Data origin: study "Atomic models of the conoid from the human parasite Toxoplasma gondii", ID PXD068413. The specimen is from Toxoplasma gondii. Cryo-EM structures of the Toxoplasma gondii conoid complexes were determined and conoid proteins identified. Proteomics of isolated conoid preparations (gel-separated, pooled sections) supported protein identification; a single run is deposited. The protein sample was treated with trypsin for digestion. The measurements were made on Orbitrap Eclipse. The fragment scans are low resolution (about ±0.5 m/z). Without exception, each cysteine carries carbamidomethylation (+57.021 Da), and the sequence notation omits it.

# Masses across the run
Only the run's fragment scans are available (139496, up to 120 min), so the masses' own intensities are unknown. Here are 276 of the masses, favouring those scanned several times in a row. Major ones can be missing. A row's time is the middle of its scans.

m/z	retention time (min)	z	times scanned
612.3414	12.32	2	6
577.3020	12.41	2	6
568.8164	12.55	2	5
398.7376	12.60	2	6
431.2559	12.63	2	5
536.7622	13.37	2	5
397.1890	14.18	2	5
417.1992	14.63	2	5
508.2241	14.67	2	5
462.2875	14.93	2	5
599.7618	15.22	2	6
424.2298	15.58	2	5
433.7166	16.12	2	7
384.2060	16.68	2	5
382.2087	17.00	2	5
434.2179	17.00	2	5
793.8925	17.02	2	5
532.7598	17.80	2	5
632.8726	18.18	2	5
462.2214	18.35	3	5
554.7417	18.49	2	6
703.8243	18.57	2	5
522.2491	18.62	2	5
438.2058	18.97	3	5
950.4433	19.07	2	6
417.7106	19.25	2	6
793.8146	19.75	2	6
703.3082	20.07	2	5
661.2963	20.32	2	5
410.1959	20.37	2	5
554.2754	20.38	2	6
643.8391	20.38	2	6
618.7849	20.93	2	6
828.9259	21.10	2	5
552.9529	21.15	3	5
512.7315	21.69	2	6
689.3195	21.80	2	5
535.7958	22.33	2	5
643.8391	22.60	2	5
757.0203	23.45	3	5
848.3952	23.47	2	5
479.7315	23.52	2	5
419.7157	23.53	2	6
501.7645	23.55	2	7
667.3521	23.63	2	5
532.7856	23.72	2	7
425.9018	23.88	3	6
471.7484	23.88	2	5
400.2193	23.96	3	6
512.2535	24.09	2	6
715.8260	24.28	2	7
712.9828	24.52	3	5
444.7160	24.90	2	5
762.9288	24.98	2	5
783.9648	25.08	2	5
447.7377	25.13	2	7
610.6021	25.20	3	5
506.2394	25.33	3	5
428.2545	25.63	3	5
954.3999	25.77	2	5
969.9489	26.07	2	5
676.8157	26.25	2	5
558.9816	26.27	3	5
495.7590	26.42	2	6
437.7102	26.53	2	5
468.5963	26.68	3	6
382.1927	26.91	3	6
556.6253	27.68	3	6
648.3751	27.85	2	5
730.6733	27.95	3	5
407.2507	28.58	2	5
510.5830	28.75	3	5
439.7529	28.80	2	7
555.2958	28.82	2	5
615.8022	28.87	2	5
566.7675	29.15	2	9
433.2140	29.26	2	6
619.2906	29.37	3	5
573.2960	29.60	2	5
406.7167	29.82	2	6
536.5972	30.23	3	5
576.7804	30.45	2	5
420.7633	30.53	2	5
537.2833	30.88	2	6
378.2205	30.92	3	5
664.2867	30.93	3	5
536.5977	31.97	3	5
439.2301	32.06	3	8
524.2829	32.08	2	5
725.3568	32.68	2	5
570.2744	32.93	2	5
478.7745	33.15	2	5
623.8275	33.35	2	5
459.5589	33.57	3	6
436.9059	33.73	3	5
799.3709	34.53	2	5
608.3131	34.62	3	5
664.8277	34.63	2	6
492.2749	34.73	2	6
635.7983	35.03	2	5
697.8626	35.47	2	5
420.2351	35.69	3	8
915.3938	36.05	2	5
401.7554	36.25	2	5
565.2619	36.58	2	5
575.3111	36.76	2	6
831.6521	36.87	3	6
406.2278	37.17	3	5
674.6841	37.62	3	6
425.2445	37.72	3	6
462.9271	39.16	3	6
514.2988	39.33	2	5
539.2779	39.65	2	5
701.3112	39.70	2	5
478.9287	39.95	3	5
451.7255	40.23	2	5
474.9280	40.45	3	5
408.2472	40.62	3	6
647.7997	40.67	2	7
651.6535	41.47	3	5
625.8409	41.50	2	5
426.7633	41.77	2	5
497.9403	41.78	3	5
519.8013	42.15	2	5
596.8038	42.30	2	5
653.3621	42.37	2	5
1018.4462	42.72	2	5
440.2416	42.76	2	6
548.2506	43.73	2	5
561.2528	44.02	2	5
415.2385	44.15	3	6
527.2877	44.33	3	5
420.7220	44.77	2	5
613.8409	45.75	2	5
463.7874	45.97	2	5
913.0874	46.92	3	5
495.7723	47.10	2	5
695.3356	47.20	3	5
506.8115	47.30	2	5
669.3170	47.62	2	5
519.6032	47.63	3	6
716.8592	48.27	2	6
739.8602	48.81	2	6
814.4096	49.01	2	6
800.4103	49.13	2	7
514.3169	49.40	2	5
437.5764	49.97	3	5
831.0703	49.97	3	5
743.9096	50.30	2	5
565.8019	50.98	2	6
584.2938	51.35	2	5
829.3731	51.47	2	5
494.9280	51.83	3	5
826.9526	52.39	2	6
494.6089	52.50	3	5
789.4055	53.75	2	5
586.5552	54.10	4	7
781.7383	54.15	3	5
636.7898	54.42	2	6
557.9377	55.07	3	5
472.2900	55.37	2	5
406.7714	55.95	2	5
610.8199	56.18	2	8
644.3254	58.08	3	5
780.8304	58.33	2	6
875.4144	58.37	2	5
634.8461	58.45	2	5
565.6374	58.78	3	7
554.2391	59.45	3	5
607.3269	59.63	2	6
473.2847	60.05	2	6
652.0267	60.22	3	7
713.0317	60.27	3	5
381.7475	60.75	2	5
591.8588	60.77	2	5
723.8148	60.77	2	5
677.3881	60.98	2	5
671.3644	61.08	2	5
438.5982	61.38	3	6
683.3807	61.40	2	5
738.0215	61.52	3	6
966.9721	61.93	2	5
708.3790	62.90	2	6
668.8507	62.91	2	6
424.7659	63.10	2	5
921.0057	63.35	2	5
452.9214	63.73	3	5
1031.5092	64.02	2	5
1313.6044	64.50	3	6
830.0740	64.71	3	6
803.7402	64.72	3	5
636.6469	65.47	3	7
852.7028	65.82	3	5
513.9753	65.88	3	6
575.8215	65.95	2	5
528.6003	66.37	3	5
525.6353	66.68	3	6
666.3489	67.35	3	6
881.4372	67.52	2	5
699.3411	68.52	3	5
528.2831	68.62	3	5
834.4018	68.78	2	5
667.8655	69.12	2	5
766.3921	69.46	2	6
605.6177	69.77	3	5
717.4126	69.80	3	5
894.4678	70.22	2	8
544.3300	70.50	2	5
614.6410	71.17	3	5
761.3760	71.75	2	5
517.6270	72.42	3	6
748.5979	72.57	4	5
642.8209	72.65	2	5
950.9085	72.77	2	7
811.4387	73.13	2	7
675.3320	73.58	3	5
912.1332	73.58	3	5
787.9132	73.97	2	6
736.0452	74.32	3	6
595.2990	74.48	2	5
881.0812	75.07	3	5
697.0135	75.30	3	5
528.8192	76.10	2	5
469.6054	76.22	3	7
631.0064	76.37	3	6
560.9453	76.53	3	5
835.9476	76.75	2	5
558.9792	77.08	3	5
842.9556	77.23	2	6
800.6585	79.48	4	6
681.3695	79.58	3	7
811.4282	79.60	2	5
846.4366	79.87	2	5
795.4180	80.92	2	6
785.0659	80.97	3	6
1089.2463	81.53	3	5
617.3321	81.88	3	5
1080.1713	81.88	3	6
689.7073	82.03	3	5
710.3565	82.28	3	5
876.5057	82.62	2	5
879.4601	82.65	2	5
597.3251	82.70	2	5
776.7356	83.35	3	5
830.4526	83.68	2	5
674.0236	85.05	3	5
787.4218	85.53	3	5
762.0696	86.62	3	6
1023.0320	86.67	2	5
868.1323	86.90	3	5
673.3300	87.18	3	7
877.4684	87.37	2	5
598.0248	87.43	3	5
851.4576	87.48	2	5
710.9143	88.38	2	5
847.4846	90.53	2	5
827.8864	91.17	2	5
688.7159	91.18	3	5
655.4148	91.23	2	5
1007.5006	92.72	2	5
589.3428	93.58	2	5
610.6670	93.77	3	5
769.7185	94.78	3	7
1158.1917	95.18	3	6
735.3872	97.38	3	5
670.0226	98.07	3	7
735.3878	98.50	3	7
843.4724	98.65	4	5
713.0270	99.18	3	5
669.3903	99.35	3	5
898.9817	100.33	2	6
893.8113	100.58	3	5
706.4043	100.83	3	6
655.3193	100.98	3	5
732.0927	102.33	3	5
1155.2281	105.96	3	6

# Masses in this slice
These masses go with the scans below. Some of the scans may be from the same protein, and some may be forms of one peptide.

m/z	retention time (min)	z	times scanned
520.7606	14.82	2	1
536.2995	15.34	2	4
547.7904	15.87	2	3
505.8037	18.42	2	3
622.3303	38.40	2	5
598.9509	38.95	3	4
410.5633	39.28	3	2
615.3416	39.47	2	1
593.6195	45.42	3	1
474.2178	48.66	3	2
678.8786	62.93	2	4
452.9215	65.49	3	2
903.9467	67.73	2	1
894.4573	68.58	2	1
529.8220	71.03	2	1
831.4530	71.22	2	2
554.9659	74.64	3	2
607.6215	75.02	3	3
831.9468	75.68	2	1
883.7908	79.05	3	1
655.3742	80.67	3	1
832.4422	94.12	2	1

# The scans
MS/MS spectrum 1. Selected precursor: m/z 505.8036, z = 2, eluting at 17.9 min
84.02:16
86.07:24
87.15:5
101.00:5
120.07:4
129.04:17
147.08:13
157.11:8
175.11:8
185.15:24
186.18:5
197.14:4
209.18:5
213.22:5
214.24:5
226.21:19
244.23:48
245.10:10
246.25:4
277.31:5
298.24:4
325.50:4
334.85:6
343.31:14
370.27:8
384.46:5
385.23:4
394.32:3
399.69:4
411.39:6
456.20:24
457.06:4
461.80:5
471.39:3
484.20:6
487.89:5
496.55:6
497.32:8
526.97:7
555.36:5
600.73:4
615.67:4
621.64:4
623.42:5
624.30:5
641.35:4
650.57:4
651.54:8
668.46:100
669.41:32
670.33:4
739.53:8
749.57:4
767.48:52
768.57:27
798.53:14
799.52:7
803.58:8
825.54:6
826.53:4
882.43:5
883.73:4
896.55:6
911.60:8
Best match: VLSRPDVPK (0.99)
Annotation: [(147.08, "y1"), (244.23, "y2"), (343.31, "y3"), (555.36, "y5"), (798.53, "y7"), (911.60, "y8"), (213.22, "b2"), (668.46, "b6"), (767.48, "b7"), (129.04, "y1-H2O"), (226.21, "y2-H2O"), (651.54, "b6-NH3"), (749.57, "b7-H2O"), (185.15, "a2"), (739.53, "a7"), (456.20, "b4 or y8^2+"), (86.07, "immonium L/I"), (669.41, "b6 13C"), (768.57, "b7 13C"), (799.52, "y7 13C")]

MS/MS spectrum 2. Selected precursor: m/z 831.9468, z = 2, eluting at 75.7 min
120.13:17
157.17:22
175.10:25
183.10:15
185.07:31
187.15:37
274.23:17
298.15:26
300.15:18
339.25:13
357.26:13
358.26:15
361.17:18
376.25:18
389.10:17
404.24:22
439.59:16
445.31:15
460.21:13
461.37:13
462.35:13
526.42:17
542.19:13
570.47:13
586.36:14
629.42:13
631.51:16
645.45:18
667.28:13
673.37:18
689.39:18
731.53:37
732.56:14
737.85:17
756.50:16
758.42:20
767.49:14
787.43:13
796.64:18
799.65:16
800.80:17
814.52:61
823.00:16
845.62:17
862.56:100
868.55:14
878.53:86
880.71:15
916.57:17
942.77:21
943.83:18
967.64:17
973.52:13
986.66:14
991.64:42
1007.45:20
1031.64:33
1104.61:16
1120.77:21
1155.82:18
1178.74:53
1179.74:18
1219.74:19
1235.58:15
Best match: SVVAQFN(+0.98)ASQLITQR (0.99)
Annotation: [(175.10, "y1"), (404.24, "y3"), (758.42, "y6"), (845.62, "y7"), (916.57, "y8"), (1031.64, "y9"), (1178.74, "y10"), (689.39, "y12^2+"), (187.15, "b2"), (357.26, "b4"), (157.17, "y1-H2O"), (339.25, "b4-H2O"), (823.00, "parent-H2O^2+"), (120.13, "immonium F"), (1179.74, "y10 13C")]

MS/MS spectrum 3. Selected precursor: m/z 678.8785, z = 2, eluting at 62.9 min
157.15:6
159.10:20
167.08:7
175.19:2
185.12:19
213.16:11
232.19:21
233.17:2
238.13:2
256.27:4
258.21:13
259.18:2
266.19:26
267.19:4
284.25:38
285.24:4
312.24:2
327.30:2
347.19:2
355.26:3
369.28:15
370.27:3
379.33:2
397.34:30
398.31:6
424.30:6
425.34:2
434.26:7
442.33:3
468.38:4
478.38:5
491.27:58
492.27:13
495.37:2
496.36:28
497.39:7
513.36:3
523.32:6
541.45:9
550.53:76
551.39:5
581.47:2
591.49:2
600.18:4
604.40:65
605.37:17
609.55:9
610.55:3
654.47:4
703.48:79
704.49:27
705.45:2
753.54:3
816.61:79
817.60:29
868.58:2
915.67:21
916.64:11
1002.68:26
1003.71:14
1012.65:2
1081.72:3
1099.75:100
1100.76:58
Best match: TGVPSVIVIGSDGR (0.99)
Annotation: [(175.19, "y1"), (232.19, "y2"), (347.19, "y3"), (434.26, "y4"), (491.27, "y5"), (604.40, "y6"), (703.48, "y7"), (816.61, "y8"), (915.67, "y9"), (1002.68, "y10"), (1099.75, "y11"), (550.53, "y11^2+"), (600.18, "y12^2+"), (159.10, "b2"), (258.21, "b3"), (355.26, "b4"), (442.33, "b5"), (541.45, "b6"), (654.47, "b7"), (753.54, "b8"), (157.15, "y1-H2O"), (1081.72, "y11-H2O"), (424.30, "b5-H2O"), (523.32, "b6-H2O"), (327.30, "a4"), (513.36, "a6"), (492.27, "y5 13C"), (605.37, "y6 13C"), (704.49, "y7 13C"), (817.60, "y8 13C"), (916.64, "y9 13C"), (1003.71, "y10 13C"), (1100.76, "y11 13C")]

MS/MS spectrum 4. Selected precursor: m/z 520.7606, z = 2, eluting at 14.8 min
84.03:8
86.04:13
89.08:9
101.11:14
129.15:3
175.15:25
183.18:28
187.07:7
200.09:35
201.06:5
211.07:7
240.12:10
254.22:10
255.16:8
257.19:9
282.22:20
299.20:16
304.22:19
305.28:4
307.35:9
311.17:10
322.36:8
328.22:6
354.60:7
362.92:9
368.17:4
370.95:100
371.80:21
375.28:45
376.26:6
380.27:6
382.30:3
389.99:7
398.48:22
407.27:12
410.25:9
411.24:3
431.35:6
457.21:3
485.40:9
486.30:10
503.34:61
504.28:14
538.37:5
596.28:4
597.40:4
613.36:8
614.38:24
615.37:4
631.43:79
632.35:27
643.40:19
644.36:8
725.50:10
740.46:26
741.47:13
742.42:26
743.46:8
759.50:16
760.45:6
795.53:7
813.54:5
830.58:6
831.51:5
Best match: (-17.03)-QVAQQQAER (0.99)
Annotation: [(175.15, "y1"), (304.22, "y2"), (375.28, "y3"), (503.34, "y4"), (631.43, "y5"), (759.50, "y6"), (380.27, "y6^2+"), (830.58, "y7"), (211.07, "b2"), (282.22, "b3"), (410.25, "b4"), (538.37, "b5"), (486.30, "y4-NH3"), (613.36, "y5-H2O"), (614.38, "y5-NH3"), (742.42, "y6-NH3"), (813.54, "y7-NH3"), (84.03, "a1"), (183.18, "a2"), (254.22, "a3"), (382.30, "a4"), (376.26, "y3 13C"), (411.24, "b4 13C"), (504.28, "y4 13C"), (615.37, "y5-NH3 13C"), (632.35, "y5 13C"), (743.46, "y6-NH3 13C"), (760.45, "y6 13C")]

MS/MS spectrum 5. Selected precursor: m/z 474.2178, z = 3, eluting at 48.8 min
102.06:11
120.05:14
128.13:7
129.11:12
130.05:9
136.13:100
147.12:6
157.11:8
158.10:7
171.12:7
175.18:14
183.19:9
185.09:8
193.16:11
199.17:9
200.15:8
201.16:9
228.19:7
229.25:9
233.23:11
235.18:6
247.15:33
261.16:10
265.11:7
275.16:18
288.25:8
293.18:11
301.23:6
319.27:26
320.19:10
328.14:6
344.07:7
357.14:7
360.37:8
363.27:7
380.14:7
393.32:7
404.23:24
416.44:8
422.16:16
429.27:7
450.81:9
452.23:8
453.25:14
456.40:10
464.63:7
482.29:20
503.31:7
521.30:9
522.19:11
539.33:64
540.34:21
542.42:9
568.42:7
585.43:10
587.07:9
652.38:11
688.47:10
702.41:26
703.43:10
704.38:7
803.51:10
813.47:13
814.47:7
Best match: EYEVPTYGYGSR (0.99)
Annotation: [(175.18, "y1"), (319.27, "y3"), (482.29, "y4"), (539.33, "y5"), (702.41, "y6"), (803.51, "y7"), (450.81, "y8^2+"), (293.18, "b2"), (422.16, "b3"), (521.30, "b4"), (360.37, "b6^2+"), (157.11, "y1-H2O"), (301.23, "y3-H2O"), (393.32, "y7-H2O^2+"), (275.16, "b2-H2O"), (404.23, "b3-H2O"), (503.31, "b4-H2O"), (102.06, "a1"), (265.11, "a2"), (136.13, "immonium Y"), (540.34, "y5 13C"), (703.43, "y6 13C")]

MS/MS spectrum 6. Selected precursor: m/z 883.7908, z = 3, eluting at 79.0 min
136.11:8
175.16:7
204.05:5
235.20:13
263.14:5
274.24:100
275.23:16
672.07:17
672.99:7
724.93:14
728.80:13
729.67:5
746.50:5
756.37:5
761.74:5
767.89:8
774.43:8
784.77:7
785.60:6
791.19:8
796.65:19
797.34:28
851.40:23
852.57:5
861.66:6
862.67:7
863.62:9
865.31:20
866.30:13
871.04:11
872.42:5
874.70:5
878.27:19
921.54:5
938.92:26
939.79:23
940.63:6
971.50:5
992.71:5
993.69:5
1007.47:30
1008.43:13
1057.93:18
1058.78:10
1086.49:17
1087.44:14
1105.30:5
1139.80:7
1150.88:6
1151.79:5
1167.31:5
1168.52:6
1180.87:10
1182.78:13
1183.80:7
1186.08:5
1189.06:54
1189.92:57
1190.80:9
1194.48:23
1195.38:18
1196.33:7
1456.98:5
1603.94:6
Best match: VYSEGTHFCIPLVERPVIYDVR (0.99)
Annotation: [(175.16, "y1"), (274.24, "y2"), (861.66, "y7"), (728.80, "y12^2+"), (865.31, "y14^2+"), (938.92, "y15^2+"), (1007.47, "y16^2+"), (672.07, "y16^3+"), (1057.93, "y17^2+"), (1086.49, "y18^2+"), (1150.88, "y19^2+"), (796.65, "y20^3+"), (263.14, "b2"), (774.43, "b7"), (921.54, "b8"), (1194.48, "b10"), (1189.06, "b20^2+"), (756.37, "b7-H2O"), (235.20, "a2"), (136.11, "immonium Y"), (1195.38, "b10 13C")]

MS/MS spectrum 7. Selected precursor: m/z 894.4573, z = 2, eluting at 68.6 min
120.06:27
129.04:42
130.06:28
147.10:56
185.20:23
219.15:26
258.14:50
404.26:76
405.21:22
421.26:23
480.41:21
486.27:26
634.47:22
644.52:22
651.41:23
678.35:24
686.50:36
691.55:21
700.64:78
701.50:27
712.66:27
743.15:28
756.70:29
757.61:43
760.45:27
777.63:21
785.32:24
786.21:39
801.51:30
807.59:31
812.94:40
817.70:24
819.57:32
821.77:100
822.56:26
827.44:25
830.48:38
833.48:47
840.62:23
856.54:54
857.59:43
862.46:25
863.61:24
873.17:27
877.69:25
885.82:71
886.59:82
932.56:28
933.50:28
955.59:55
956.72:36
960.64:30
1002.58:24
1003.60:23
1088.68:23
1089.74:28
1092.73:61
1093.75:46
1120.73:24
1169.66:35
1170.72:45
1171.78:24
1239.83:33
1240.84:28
Best match: FASDQFHVRPTLLEQ (0.99)
Annotation: [(147.10, "y1"), (856.54, "y7"), (955.59, "y8"), (1092.73, "y9"), (1239.83, "y10"), (219.15, "b2"), (421.26, "b4"), (833.48, "b7"), (932.56, "b8"), (1088.68, "b9"), (678.35, "b6-H2O"), (700.64, "y6 or b12^2+"), (885.82, "parent-H2O^2+"), (956.72, "y8 13C"), (1093.75, "y9 13C"), (1240.84, "y10 13C")]

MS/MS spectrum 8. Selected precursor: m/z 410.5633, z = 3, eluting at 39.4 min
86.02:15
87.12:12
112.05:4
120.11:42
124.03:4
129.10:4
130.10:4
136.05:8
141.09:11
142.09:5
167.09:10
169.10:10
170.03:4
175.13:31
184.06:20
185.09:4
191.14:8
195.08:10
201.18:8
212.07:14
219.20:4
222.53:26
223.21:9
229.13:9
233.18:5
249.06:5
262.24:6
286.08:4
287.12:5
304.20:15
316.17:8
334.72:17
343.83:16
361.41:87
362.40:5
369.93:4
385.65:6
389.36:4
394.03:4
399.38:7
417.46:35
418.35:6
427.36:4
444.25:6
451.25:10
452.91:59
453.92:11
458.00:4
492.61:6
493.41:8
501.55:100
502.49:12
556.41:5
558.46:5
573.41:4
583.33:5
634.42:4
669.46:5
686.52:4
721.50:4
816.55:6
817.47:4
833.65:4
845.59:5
Best match: NNPAFLELRR (0.99)
Annotation: [(175.13, "y1"), (222.53, "y3^2+"), (573.41, "y4"), (686.52, "y5"), (343.83, "y5^2+"), (833.65, "y6"), (417.46, "y6^2+"), (452.91, "y7^2+"), (501.55, "y8^2+"), (558.46, "y9^2+"), (229.13, "b2"), (212.07, "b2-NH3"), (201.18, "a2"), (334.72, "y8^3+ or y5-H2O^2+"), (86.02, "immonium L/I"), (120.11, "immonium F")]

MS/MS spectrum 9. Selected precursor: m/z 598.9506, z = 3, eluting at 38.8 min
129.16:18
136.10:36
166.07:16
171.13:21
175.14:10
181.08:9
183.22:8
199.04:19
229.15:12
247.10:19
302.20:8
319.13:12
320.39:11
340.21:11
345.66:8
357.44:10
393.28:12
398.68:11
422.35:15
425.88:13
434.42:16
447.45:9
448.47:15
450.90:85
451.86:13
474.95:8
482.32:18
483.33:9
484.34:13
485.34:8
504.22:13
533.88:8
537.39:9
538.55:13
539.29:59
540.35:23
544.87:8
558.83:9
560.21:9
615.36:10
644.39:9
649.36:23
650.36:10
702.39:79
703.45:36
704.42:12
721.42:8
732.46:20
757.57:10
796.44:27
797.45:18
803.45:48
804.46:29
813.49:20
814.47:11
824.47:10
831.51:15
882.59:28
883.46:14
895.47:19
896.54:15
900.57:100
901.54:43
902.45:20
Against scan 5, this peptide measures about 374.20 Da heavier. Recurring here: that scan's y1, y3, y4, y5, y6, y7 and y8^2+. Moved by the same mass: that scan's b3 to 796.44 (b6 here), b4 to 895.47 (b7 here).
Best match: VM(+15.99)KEYEVPTYGYGSR (0.99)
Annotation: [(175.14, "y1"), (319.13, "y3"), (482.32, "y4"), (539.29, "y5"), (702.39, "y6"), (803.45, "y7"), (900.57, "y8"), (450.90, "y8^2+"), (247.10, "b2"), (504.22, "b4"), (796.44, "b6"), (895.47, "b7"), (448.47, "b7^2+"), (302.20, "y3-NH3"), (229.15, "b2-H2O"), (649.36, "b5-H2O"), (136.10, "immonium Y"), (540.35, "y5 13C"), (703.45, "y6 13C"), (797.45, "b6 13C"), (804.46, "y7 13C"), (901.54, "y8 13C")]

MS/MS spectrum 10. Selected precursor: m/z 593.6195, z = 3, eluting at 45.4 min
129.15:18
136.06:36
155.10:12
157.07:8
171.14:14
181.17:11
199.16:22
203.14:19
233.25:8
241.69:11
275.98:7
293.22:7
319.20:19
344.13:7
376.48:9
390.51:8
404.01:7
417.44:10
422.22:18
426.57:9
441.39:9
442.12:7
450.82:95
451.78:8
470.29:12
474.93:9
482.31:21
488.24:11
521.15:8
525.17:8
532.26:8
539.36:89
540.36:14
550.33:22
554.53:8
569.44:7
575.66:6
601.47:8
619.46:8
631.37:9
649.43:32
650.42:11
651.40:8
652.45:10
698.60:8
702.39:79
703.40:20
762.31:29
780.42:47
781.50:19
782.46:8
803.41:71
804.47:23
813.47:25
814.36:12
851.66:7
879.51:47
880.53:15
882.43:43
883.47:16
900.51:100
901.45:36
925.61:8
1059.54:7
Against scan 9, the neutral mass is about 15.99 Da lighter. Shared peaks include that scan's y3, y4, y5, y6, y7, y8 and y8^2+. Shifted by that mass: that scan's b4 to 488.24, b6 to 780.42, b7 to 879.51.
Best match: VMKEYEVPTYGYGSR (0.99)
Annotation: [(319.20, "y3"), (482.31, "y4"), (241.69, "y4^2+"), (539.36, "y5"), (702.39, "y6"), (803.41, "y7"), (900.51, "y8"), (450.82, "y8^2+"), (488.24, "b4"), (780.42, "b6"), (879.51, "b7"), (649.43, "b11^2+"), (470.29, "b4-H2O"), (1059.54, "b9-H2O"), (203.14, "a2"), (136.06, "immonium Y"), (540.36, "y5 13C"), (703.40, "y6 13C"), (781.50, "b6 13C"), (804.47, "y7 13C"), (880.53, "b7 13C"), (901.45, "y8 13C")]

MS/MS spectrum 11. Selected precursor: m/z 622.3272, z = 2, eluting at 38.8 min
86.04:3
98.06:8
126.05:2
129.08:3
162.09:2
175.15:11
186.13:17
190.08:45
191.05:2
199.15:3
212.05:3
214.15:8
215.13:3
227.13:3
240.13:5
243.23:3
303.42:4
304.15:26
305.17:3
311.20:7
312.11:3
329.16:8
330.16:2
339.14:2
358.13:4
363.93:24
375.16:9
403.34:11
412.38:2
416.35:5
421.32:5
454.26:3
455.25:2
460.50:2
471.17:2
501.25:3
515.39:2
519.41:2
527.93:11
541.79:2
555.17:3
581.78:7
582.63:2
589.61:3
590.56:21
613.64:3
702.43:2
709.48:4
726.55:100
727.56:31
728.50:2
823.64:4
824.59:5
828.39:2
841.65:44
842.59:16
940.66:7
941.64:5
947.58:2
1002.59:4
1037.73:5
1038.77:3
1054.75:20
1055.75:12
Best match: (+42.01)-M(+15.99)NVDPNVLKR (0.99)
Annotation: [(175.15, "y1"), (303.42, "y2"), (416.35, "y3"), (515.39, "y4"), (726.55, "y6"), (363.93, "y6^2+"), (841.65, "y7"), (421.32, "y7^2+"), (940.66, "y8"), (1054.75, "y9"), (527.93, "y9^2+"), (190.08, "b1"), (304.15, "b2"), (403.34, "b3"), (828.39, "b7"), (709.48, "y6-NH3"), (823.64, "y7-H2O"), (824.59, "y7-NH3"), (1037.73, "y9-NH3"), (501.25, "b4-NH3"), (162.09, "a1"), (375.16, "a3"), (727.56, "y6 13C"), (842.59, "y7 13C"), (1038.77, "y9-NH3 13C"), (1055.75, "y9 13C")]

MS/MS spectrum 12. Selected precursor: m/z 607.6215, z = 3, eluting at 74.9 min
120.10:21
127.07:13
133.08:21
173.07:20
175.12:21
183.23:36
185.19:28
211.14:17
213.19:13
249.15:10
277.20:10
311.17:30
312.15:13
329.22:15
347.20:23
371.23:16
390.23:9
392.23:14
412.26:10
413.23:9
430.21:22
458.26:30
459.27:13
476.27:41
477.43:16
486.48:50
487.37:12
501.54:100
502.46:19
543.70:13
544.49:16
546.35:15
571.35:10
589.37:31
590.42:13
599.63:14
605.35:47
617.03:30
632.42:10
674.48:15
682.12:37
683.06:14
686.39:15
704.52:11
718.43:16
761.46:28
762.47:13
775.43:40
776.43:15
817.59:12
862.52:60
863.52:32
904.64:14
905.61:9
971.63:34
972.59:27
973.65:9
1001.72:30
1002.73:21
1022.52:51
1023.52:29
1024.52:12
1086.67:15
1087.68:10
Best match: EAQFLPICSGLEEGDR (0.99)
Annotation: [(175.12, "y1"), (347.20, "y3"), (605.35, "y5"), (718.43, "y6"), (775.43, "y7"), (862.52, "y8"), (1022.52, "y9"), (617.03, "y11^2+"), (329.22, "b3"), (589.37, "b5"), (686.39, "b6"), (183.23, "b2-H2O"), (311.17, "b3-H2O"), (571.35, "b5-H2O"), (173.07, "a2"), (458.26, "b4-H2O or y4-H2O"), (476.27, "y4 or b4"), (120.10, "immonium F"), (590.42, "b5 13C"), (776.43, "y7 13C"), (863.52, "y8 13C"), (1023.52, "y9 13C")]

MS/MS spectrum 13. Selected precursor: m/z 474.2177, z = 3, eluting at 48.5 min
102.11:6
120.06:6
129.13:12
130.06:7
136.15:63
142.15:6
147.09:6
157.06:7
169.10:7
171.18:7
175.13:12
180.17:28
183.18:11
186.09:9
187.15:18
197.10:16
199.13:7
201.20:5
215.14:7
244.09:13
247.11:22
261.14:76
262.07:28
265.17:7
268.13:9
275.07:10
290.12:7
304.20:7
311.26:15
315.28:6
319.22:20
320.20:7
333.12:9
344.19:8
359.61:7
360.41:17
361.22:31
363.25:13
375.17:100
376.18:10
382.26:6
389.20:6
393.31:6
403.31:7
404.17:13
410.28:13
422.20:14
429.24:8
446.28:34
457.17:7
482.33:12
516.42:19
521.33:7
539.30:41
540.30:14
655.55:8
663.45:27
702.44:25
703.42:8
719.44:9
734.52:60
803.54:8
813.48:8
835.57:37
The same precursor as scan 5 and at about the same time. The peaks in common include scan 5's b3, b6^2+, y1, y3, y4, y5, y6 and y7.
Best match: EYEVPTYGYGSR (0.99)
Annotation: [(175.13, "y1"), (319.22, "y3"), (482.33, "y4"), (539.30, "y5"), (702.44, "y6"), (803.54, "y7"), (422.20, "b3"), (261.14, "b4^2+"), (719.44, "b6"), (360.41, "b6^2+"), (157.06, "y1-H2O"), (393.31, "y7-H2O^2+"), (275.07, "b2-H2O"), (404.17, "b3-H2O"), (102.11, "a1"), (265.17, "a2"), (136.15, "immonium Y"), (540.30, "y5 13C"), (703.42, "y6 13C")]

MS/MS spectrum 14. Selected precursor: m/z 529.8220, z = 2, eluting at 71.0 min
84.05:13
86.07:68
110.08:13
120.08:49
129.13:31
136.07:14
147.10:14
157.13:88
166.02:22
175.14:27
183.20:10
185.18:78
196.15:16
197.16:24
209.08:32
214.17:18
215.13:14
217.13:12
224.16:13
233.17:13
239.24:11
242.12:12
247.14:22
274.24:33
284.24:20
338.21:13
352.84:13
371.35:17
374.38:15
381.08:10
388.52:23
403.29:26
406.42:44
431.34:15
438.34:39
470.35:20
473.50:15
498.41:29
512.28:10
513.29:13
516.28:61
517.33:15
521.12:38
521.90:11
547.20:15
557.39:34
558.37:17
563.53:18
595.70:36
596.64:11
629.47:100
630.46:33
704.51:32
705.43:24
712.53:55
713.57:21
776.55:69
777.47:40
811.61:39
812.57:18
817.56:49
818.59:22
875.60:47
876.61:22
Best match: QLLFSVPVR (0.99)
Annotation: [(175.14, "y1"), (274.24, "y2"), (371.35, "y3"), (470.35, "y4"), (557.39, "y5"), (704.51, "y6"), (352.84, "y6^2+"), (817.56, "y7"), (242.12, "b2"), (157.13, "y1-H2O"), (224.16, "b2-H2O"), (338.21, "b3-NH3"), (214.17, "a2"), (521.12, "parent-H2O^2+"), (86.07, "immonium L/I"), (120.08, "immonium F"), (818.59, "y7 13C")]

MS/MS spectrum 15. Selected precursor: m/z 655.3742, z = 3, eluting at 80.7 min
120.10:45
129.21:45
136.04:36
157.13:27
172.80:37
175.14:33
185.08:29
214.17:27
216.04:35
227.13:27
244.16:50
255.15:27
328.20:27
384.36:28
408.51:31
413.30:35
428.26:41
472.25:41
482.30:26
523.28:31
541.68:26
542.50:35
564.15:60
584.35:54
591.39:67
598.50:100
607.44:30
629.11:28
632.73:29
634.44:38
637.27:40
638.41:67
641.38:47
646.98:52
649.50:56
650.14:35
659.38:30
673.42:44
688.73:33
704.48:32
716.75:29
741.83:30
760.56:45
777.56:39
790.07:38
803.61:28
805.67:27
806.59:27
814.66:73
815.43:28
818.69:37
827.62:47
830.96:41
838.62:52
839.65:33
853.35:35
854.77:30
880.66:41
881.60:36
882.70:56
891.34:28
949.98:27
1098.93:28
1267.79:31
Best match: SQAALLLPSASSPSLSPLPK (0.99)
Annotation: [(244.16, "y2"), (328.20, "y6^2+"), (838.62, "y8"), (542.50, "y11^2+"), (1267.79, "y13"), (634.44, "y13^2+"), (216.04, "b2"), (584.35, "b6"), (564.15, "b12^2+"), (227.13, "y2-NH3"), (646.98, "b14-H2O^2+"), (649.50, "parent-H2O^3+")]

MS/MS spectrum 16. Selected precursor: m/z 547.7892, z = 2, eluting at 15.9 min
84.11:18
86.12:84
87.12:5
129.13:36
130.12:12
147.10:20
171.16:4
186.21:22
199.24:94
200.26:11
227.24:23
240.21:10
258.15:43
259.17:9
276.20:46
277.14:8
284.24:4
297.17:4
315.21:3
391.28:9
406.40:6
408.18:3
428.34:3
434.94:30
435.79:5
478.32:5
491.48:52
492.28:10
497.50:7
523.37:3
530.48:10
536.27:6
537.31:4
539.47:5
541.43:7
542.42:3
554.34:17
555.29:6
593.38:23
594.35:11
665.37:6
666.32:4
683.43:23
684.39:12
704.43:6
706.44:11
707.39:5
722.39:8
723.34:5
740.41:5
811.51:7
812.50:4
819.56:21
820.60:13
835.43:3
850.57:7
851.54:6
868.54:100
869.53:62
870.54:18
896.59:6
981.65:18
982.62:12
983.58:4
Best match: LLGKEYDEK (0.99)
Annotation: [(147.10, "y1"), (276.20, "y2"), (391.28, "y3"), (554.34, "y4"), (683.43, "y5"), (811.51, "y6"), (406.40, "y6^2+"), (868.54, "y7"), (434.94, "y7^2+"), (981.65, "y8"), (491.48, "y8^2+"), (227.24, "b2"), (284.24, "b3"), (541.43, "b5"), (704.43, "b6"), (819.56, "b7"), (129.13, "y1-H2O"), (536.27, "y4-H2O"), (665.37, "y5-H2O"), (850.57, "y7-H2O"), (523.37, "b5-H2O"), (199.24, "a2"), (542.42, "b5 13C"), (555.29, "y4 13C"), (684.39, "y5 13C"), (812.50, "y6 13C"), (820.60, "b7 13C"), (869.53, "y7 13C"), (982.62, "y8 13C")]

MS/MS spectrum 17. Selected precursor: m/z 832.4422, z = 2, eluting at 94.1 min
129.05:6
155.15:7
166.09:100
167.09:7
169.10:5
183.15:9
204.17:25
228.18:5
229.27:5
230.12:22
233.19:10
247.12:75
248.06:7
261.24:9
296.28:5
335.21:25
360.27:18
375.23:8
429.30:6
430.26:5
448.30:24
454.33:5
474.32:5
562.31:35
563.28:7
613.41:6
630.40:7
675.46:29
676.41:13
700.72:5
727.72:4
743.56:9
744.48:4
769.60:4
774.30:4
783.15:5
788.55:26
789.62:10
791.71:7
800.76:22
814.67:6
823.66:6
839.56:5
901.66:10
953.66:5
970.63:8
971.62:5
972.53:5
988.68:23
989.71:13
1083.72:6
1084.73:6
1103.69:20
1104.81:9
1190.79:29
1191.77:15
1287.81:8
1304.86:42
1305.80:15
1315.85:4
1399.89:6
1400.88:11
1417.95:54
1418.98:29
Best match: VM(+15.99)LNSDSLLLNLMGK (0.99)
Annotation: [(204.17, "y2"), (335.21, "y3"), (448.30, "y4"), (562.31, "y5"), (675.46, "y6"), (788.55, "y7"), (901.66, "y8"), (988.68, "y9"), (1103.69, "y10"), (1190.79, "y11"), (1304.86, "y12"), (1417.95, "y13"), (783.15, "y14^2+"), (247.12, "b2"), (360.27, "b3"), (474.32, "b4"), (676.41, "b6"), (970.63, "y9-H2O"), (1287.81, "y12-NH3"), (1399.89, "y13-H2O"), (1400.88, "y13-NH3"), (229.27, "b2-H2O"), (230.12, "b2-NH3"), (972.53, "b9-NH3"), (1084.73, "b10-H2O"), (823.66, "parent-H2O^2+"), (563.28, "y5 13C"), (789.62, "y7 13C"), (989.71, "y9 13C"), (1104.81, "y10 13C"), (1191.77, "y11 13C"), (1305.80, "y12 13C"), (1418.98, "y13 13C")]

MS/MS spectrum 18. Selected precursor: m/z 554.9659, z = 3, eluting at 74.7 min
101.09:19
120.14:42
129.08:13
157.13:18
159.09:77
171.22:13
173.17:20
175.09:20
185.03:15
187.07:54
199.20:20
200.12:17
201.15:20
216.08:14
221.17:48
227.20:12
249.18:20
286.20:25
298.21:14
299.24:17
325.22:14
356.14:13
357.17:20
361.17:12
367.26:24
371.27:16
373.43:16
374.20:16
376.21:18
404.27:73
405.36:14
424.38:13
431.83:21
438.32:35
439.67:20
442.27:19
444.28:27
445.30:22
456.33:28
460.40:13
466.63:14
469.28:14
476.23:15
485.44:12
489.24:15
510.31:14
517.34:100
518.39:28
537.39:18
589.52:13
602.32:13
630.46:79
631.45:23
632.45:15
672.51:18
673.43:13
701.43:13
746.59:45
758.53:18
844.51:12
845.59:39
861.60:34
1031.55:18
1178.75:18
The same neutral mass as scan 2, at another charge. Shared peaks include that scan's b2, b4, y1, y3, y6, y7, y9 and y10.
Best match: SVVAQFN(+0.98)ASQLITQR (0.90)
Annotation: [(175.09, "y1"), (404.27, "y3"), (517.34, "y4"), (630.46, "y5"), (758.53, "y6"), (845.59, "y7"), (1031.55, "y9"), (1178.75, "y10"), (187.07, "b2"), (286.20, "b3"), (357.17, "b4"), (485.44, "b5"), (157.13, "y1-H2O"), (444.28, "b9-H2O^2+"), (159.09, "a2"), (120.14, "immonium F"), (405.36, "y3 13C"), (518.39, "y4 13C"), (631.45, "y5 13C")]

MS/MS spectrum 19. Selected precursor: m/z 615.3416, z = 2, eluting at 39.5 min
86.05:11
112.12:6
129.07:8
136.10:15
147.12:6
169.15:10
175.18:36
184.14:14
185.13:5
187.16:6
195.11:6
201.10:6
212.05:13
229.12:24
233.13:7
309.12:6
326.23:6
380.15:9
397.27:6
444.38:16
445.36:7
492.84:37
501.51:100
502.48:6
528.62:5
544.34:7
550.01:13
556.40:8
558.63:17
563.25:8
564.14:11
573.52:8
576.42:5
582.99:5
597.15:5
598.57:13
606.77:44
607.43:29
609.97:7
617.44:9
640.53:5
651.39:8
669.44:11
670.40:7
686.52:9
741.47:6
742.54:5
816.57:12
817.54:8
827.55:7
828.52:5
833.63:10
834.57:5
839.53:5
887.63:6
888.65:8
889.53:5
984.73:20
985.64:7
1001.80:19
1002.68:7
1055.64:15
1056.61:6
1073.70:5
Same neutral mass as scan 8, at another charge and at about the same time. The peaks in common include that scan's b2, y1, y4, y5, y6, y8^2+ and y9^2+.
Best match: NNPAFLELRR (0.99)
Annotation: [(175.18, "y1"), (444.38, "y3"), (573.52, "y4"), (686.52, "y5"), (833.63, "y6"), (1001.80, "y8"), (501.51, "y8^2+"), (558.63, "y9^2+"), (229.12, "b2"), (326.23, "b3"), (397.27, "b4"), (544.34, "b5"), (1055.64, "b9"), (556.40, "y4-NH3"), (669.44, "y5-NH3"), (816.57, "y6-NH3"), (887.63, "y7-NH3"), (984.73, "y8-NH3"), (212.05, "b2-NH3"), (309.12, "b3-NH3"), (380.15, "b4-NH3"), (640.53, "b6-NH3"), (201.10, "a2"), (606.77, "parent-H2O^2+"), (86.05, "immonium L/I"), (445.36, "y3 13C"), (834.57, "y6 13C"), (985.64, "y8-NH3 13C"), (1002.68, "y8 13C"), (1056.61, "b9 13C")]

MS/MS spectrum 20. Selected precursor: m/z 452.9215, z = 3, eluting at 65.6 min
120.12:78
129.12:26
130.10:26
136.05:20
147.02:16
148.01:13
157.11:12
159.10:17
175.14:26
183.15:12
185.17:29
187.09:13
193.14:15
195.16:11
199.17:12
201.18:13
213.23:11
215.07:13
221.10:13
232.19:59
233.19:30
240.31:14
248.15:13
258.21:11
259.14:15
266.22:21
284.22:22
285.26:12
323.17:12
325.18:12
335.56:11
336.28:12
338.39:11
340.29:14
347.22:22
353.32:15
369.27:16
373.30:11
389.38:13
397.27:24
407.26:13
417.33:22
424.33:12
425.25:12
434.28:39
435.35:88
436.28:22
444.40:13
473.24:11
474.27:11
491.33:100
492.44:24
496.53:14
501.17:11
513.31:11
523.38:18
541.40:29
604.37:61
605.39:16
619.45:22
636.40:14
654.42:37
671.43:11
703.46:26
Same neutral mass as scan 3, in a different charge state, but 3 min later. Recurring here: scan 3's b7, y1, y2, y3, y4, y5, y6 and y7.
Best match: TGVPSVIVIGSDGR (0.99)
Annotation: [(175.14, "y1"), (232.19, "y2"), (347.22, "y3"), (434.28, "y4"), (491.33, "y5"), (604.37, "y6"), (703.46, "y7"), (159.10, "b2"), (258.21, "b3"), (654.42, "b7"), (473.24, "y5-H2O"), (474.27, "y5-NH3"), (523.38, "b6-H2O"), (541.40, "b6 or y11-H2O^2+"), (492.44, "y5 13C"), (605.39, "y6 13C")]

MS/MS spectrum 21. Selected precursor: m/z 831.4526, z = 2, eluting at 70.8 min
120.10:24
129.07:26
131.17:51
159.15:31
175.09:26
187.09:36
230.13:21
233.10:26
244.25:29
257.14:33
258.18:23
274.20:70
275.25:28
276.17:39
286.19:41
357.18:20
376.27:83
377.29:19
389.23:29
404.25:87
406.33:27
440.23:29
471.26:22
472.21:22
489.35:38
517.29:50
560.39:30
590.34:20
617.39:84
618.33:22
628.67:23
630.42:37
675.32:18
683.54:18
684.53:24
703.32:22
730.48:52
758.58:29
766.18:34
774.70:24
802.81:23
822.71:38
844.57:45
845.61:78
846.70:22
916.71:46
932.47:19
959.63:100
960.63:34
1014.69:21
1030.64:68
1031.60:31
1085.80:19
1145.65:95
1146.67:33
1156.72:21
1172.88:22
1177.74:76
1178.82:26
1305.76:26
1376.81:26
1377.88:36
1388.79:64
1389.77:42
Compared with scan 18, the neutral mass is about 0.99 Da lighter. Shared peaks include that scan's b3, b4, y1, y3, y4, y5, y6 and y7.
Best match: SVVAQFNASQLITQR (0.99)
Annotation: [(175.09, "y1"), (404.25, "y3"), (517.29, "y4"), (630.42, "y5"), (758.58, "y6"), (845.61, "y7"), (916.71, "y8"), (1030.64, "y9"), (1177.74, "y10"), (1305.76, "y11"), (1376.81, "y12"), (187.09, "b2"), (286.19, "b3"), (357.18, "b4"), (1145.65, "b11"), (159.15, "a2"), (822.71, "parent-H2O^2+"), (120.10, "immonium F"), (846.70, "y7 13C"), (1031.60, "y9 13C"), (1146.67, "b11 13C"), (1178.82, "y10 13C")]

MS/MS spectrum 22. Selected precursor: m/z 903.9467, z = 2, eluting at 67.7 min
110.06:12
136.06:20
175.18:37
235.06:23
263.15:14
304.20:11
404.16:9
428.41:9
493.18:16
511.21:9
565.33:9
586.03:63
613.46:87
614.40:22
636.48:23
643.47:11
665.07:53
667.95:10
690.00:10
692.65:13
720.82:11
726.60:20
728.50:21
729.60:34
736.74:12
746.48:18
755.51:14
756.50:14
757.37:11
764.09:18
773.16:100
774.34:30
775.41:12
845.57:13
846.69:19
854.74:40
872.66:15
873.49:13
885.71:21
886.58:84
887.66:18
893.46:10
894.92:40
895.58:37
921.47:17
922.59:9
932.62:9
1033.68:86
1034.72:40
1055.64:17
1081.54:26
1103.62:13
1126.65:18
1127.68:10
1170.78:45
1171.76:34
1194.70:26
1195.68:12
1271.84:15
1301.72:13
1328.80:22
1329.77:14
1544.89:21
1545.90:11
Compared with scan 6, the neutral mass is about 842.47 Da lighter. The peaks in common include that scan's b2, b8, b10 and y1. Moved by the same mass, divided by the ion's charge: that scan's y16^2+ to 586.03 (y9^2+ here), y17^2+ to 636.48 (y10^2+ here), y18^2+ to 665.07 (y11^2+ here), y19^2+ to 729.60 (y12^2+ here).
Best match: VYSEGTHFCIPLVER (0.99)
Annotation: [(175.18, "y1"), (304.20, "y2"), (613.46, "y5"), (726.60, "y6"), (886.58, "y7"), (1033.68, "y8"), (1170.78, "y9"), (586.03, "y9^2+"), (1271.84, "y10"), (636.48, "y10^2+"), (1328.80, "y11"), (665.07, "y11^2+"), (729.60, "y12^2+"), (1544.89, "y13"), (773.16, "y13^2+"), (854.74, "y14^2+"), (263.15, "b2"), (921.47, "b8"), (1081.54, "b9"), (1194.70, "b10"), (764.09, "y13-H2O^2+"), (756.50, "b7-H2O"), (746.48, "a7"), (894.92, "parent-H2O^2+"), (110.06, "immonium H"), (136.06, "immonium Y"), (614.40, "y5 13C"), (887.66, "y7 13C"), (922.59, "b8 13C"), (1034.72, "y8 13C"), (1171.76, "y9 13C"), (1195.68, "b10 13C"), (1329.77, "y11 13C"), (1545.90, "y13 13C")]

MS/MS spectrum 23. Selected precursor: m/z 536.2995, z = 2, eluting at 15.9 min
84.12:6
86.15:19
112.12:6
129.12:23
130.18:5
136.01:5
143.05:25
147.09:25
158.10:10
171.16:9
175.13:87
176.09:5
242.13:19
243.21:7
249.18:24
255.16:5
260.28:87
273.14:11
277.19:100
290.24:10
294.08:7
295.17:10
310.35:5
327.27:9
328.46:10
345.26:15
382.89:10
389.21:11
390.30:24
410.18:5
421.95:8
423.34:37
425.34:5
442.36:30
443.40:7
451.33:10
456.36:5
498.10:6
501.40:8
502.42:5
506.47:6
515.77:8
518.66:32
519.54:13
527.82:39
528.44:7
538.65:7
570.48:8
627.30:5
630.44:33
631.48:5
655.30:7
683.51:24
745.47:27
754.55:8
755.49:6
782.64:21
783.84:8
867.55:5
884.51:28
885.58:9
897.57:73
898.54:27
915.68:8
Best match: AVRDQLVDR (0.99)
Annotation: [(175.13, "y1"), (290.24, "y2"), (389.21, "y3"), (630.44, "y5"), (745.47, "y6"), (451.33, "y7^2+"), (171.16, "b2"), (327.27, "b3"), (442.36, "b4"), (570.48, "b5"), (683.51, "b6"), (782.64, "b7"), (897.57, "b8"), (158.10, "y1-NH3"), (273.14, "y2-NH3"), (884.51, "y7-NH3"), (310.35, "b3-NH3"), (425.34, "b4-NH3"), (143.05, "a2"), (754.55, "a7"), (86.15, "immonium L/I"), (443.40, "b4 13C"), (631.48, "y5 13C"), (885.58, "y7-NH3 13C"), (898.54, "b8 13C")]

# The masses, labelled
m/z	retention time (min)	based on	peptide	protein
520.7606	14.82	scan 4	(-17.03)-QVAQQQAER	Prohibitin (A0A125YWW4)
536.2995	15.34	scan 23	AVRDQLVDR	Prohibitin (A0A125YWW4)
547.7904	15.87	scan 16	LLGKEYDEK	Prohibitin (A0A125YWW4)
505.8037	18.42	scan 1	VLSRPDVPK	Prohibitin (A0A125YWW4)
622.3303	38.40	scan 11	(+42.01)-M(+15.99)NVDPNVLKR	Prohibitin (A0A125YWW4)
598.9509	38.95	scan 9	VM(+15.99)KEYEVPTYGYGSR	PDI family protein (A0A125YMM3)
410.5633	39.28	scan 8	NNPAFLELRR	Prohibitin (A0A125YWW4)
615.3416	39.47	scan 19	NNPAFLELRR	Prohibitin (A0A125YWW4)
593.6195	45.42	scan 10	VMKEYEVPTYGYGSR	PDI family protein (A0A125YMM3)
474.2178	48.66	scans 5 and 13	EYEVPTYGYGSR	PDI family protein (A0A125YMM3)
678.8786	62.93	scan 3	TGVPSVIVIGSDGR	PDI family protein (A0A125YMM3)
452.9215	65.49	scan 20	TGVPSVIVIGSDGR	PDI family protein (A0A125YMM3)
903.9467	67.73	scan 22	VYSEGTHFCIPLVER	Prohibitin (A0A125YWW4)
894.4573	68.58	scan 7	FASDQFHVRPTLLEQ	PDI family protein (A0A125YMM3)
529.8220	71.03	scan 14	QLLFSVPVR	Sma protein (S8ETH3)
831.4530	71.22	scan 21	SVVAQFNASQLITQR	Prohibitin (A0A125YWW4)
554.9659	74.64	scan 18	SVVAQFN(+0.98)ASQLITQR	Prohibitin (A0A125YWW4)
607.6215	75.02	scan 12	EAQFLPICSGLEEGDR	PDI family protein (A0A125YMM3)
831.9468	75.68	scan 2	SVVAQFN(+0.98)ASQLITQR	Prohibitin (A0A125YWW4)
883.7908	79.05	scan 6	VYSEGTHFCIPLVERPVIYDVR	Prohibitin (A0A125YWW4)
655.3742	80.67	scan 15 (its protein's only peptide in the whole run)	SQAALLLPSASSPSLSPLPK	WD domain, G-beta repeat-containing protein (S8F6Y9) (rests on one peptide)
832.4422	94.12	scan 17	VM(+15.99)LNSDSLLLNLMGK	Prohibitin (A0A125YWW4)

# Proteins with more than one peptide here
- Scans 1, 2, 4, 6, 8, 11, 16, 17, 18, 19, 21, 22 and 23: 10 peptides of Prohibitin (TGME49_233100, A0A125YWW4). These scans cover residues 1-10, 55-76, 100-108, 115-123, 135-149, 155-163, 193-201, 236-245 and 263-277 of its 290 residues.
- Scans 3, 5, 7, 9, 10, 12, 13 and 20: 5 peptides of PDI family protein (TGME49_232410, A0A125YMM3). These scans cover residues 150-194 and 206-220 of its 220 residues.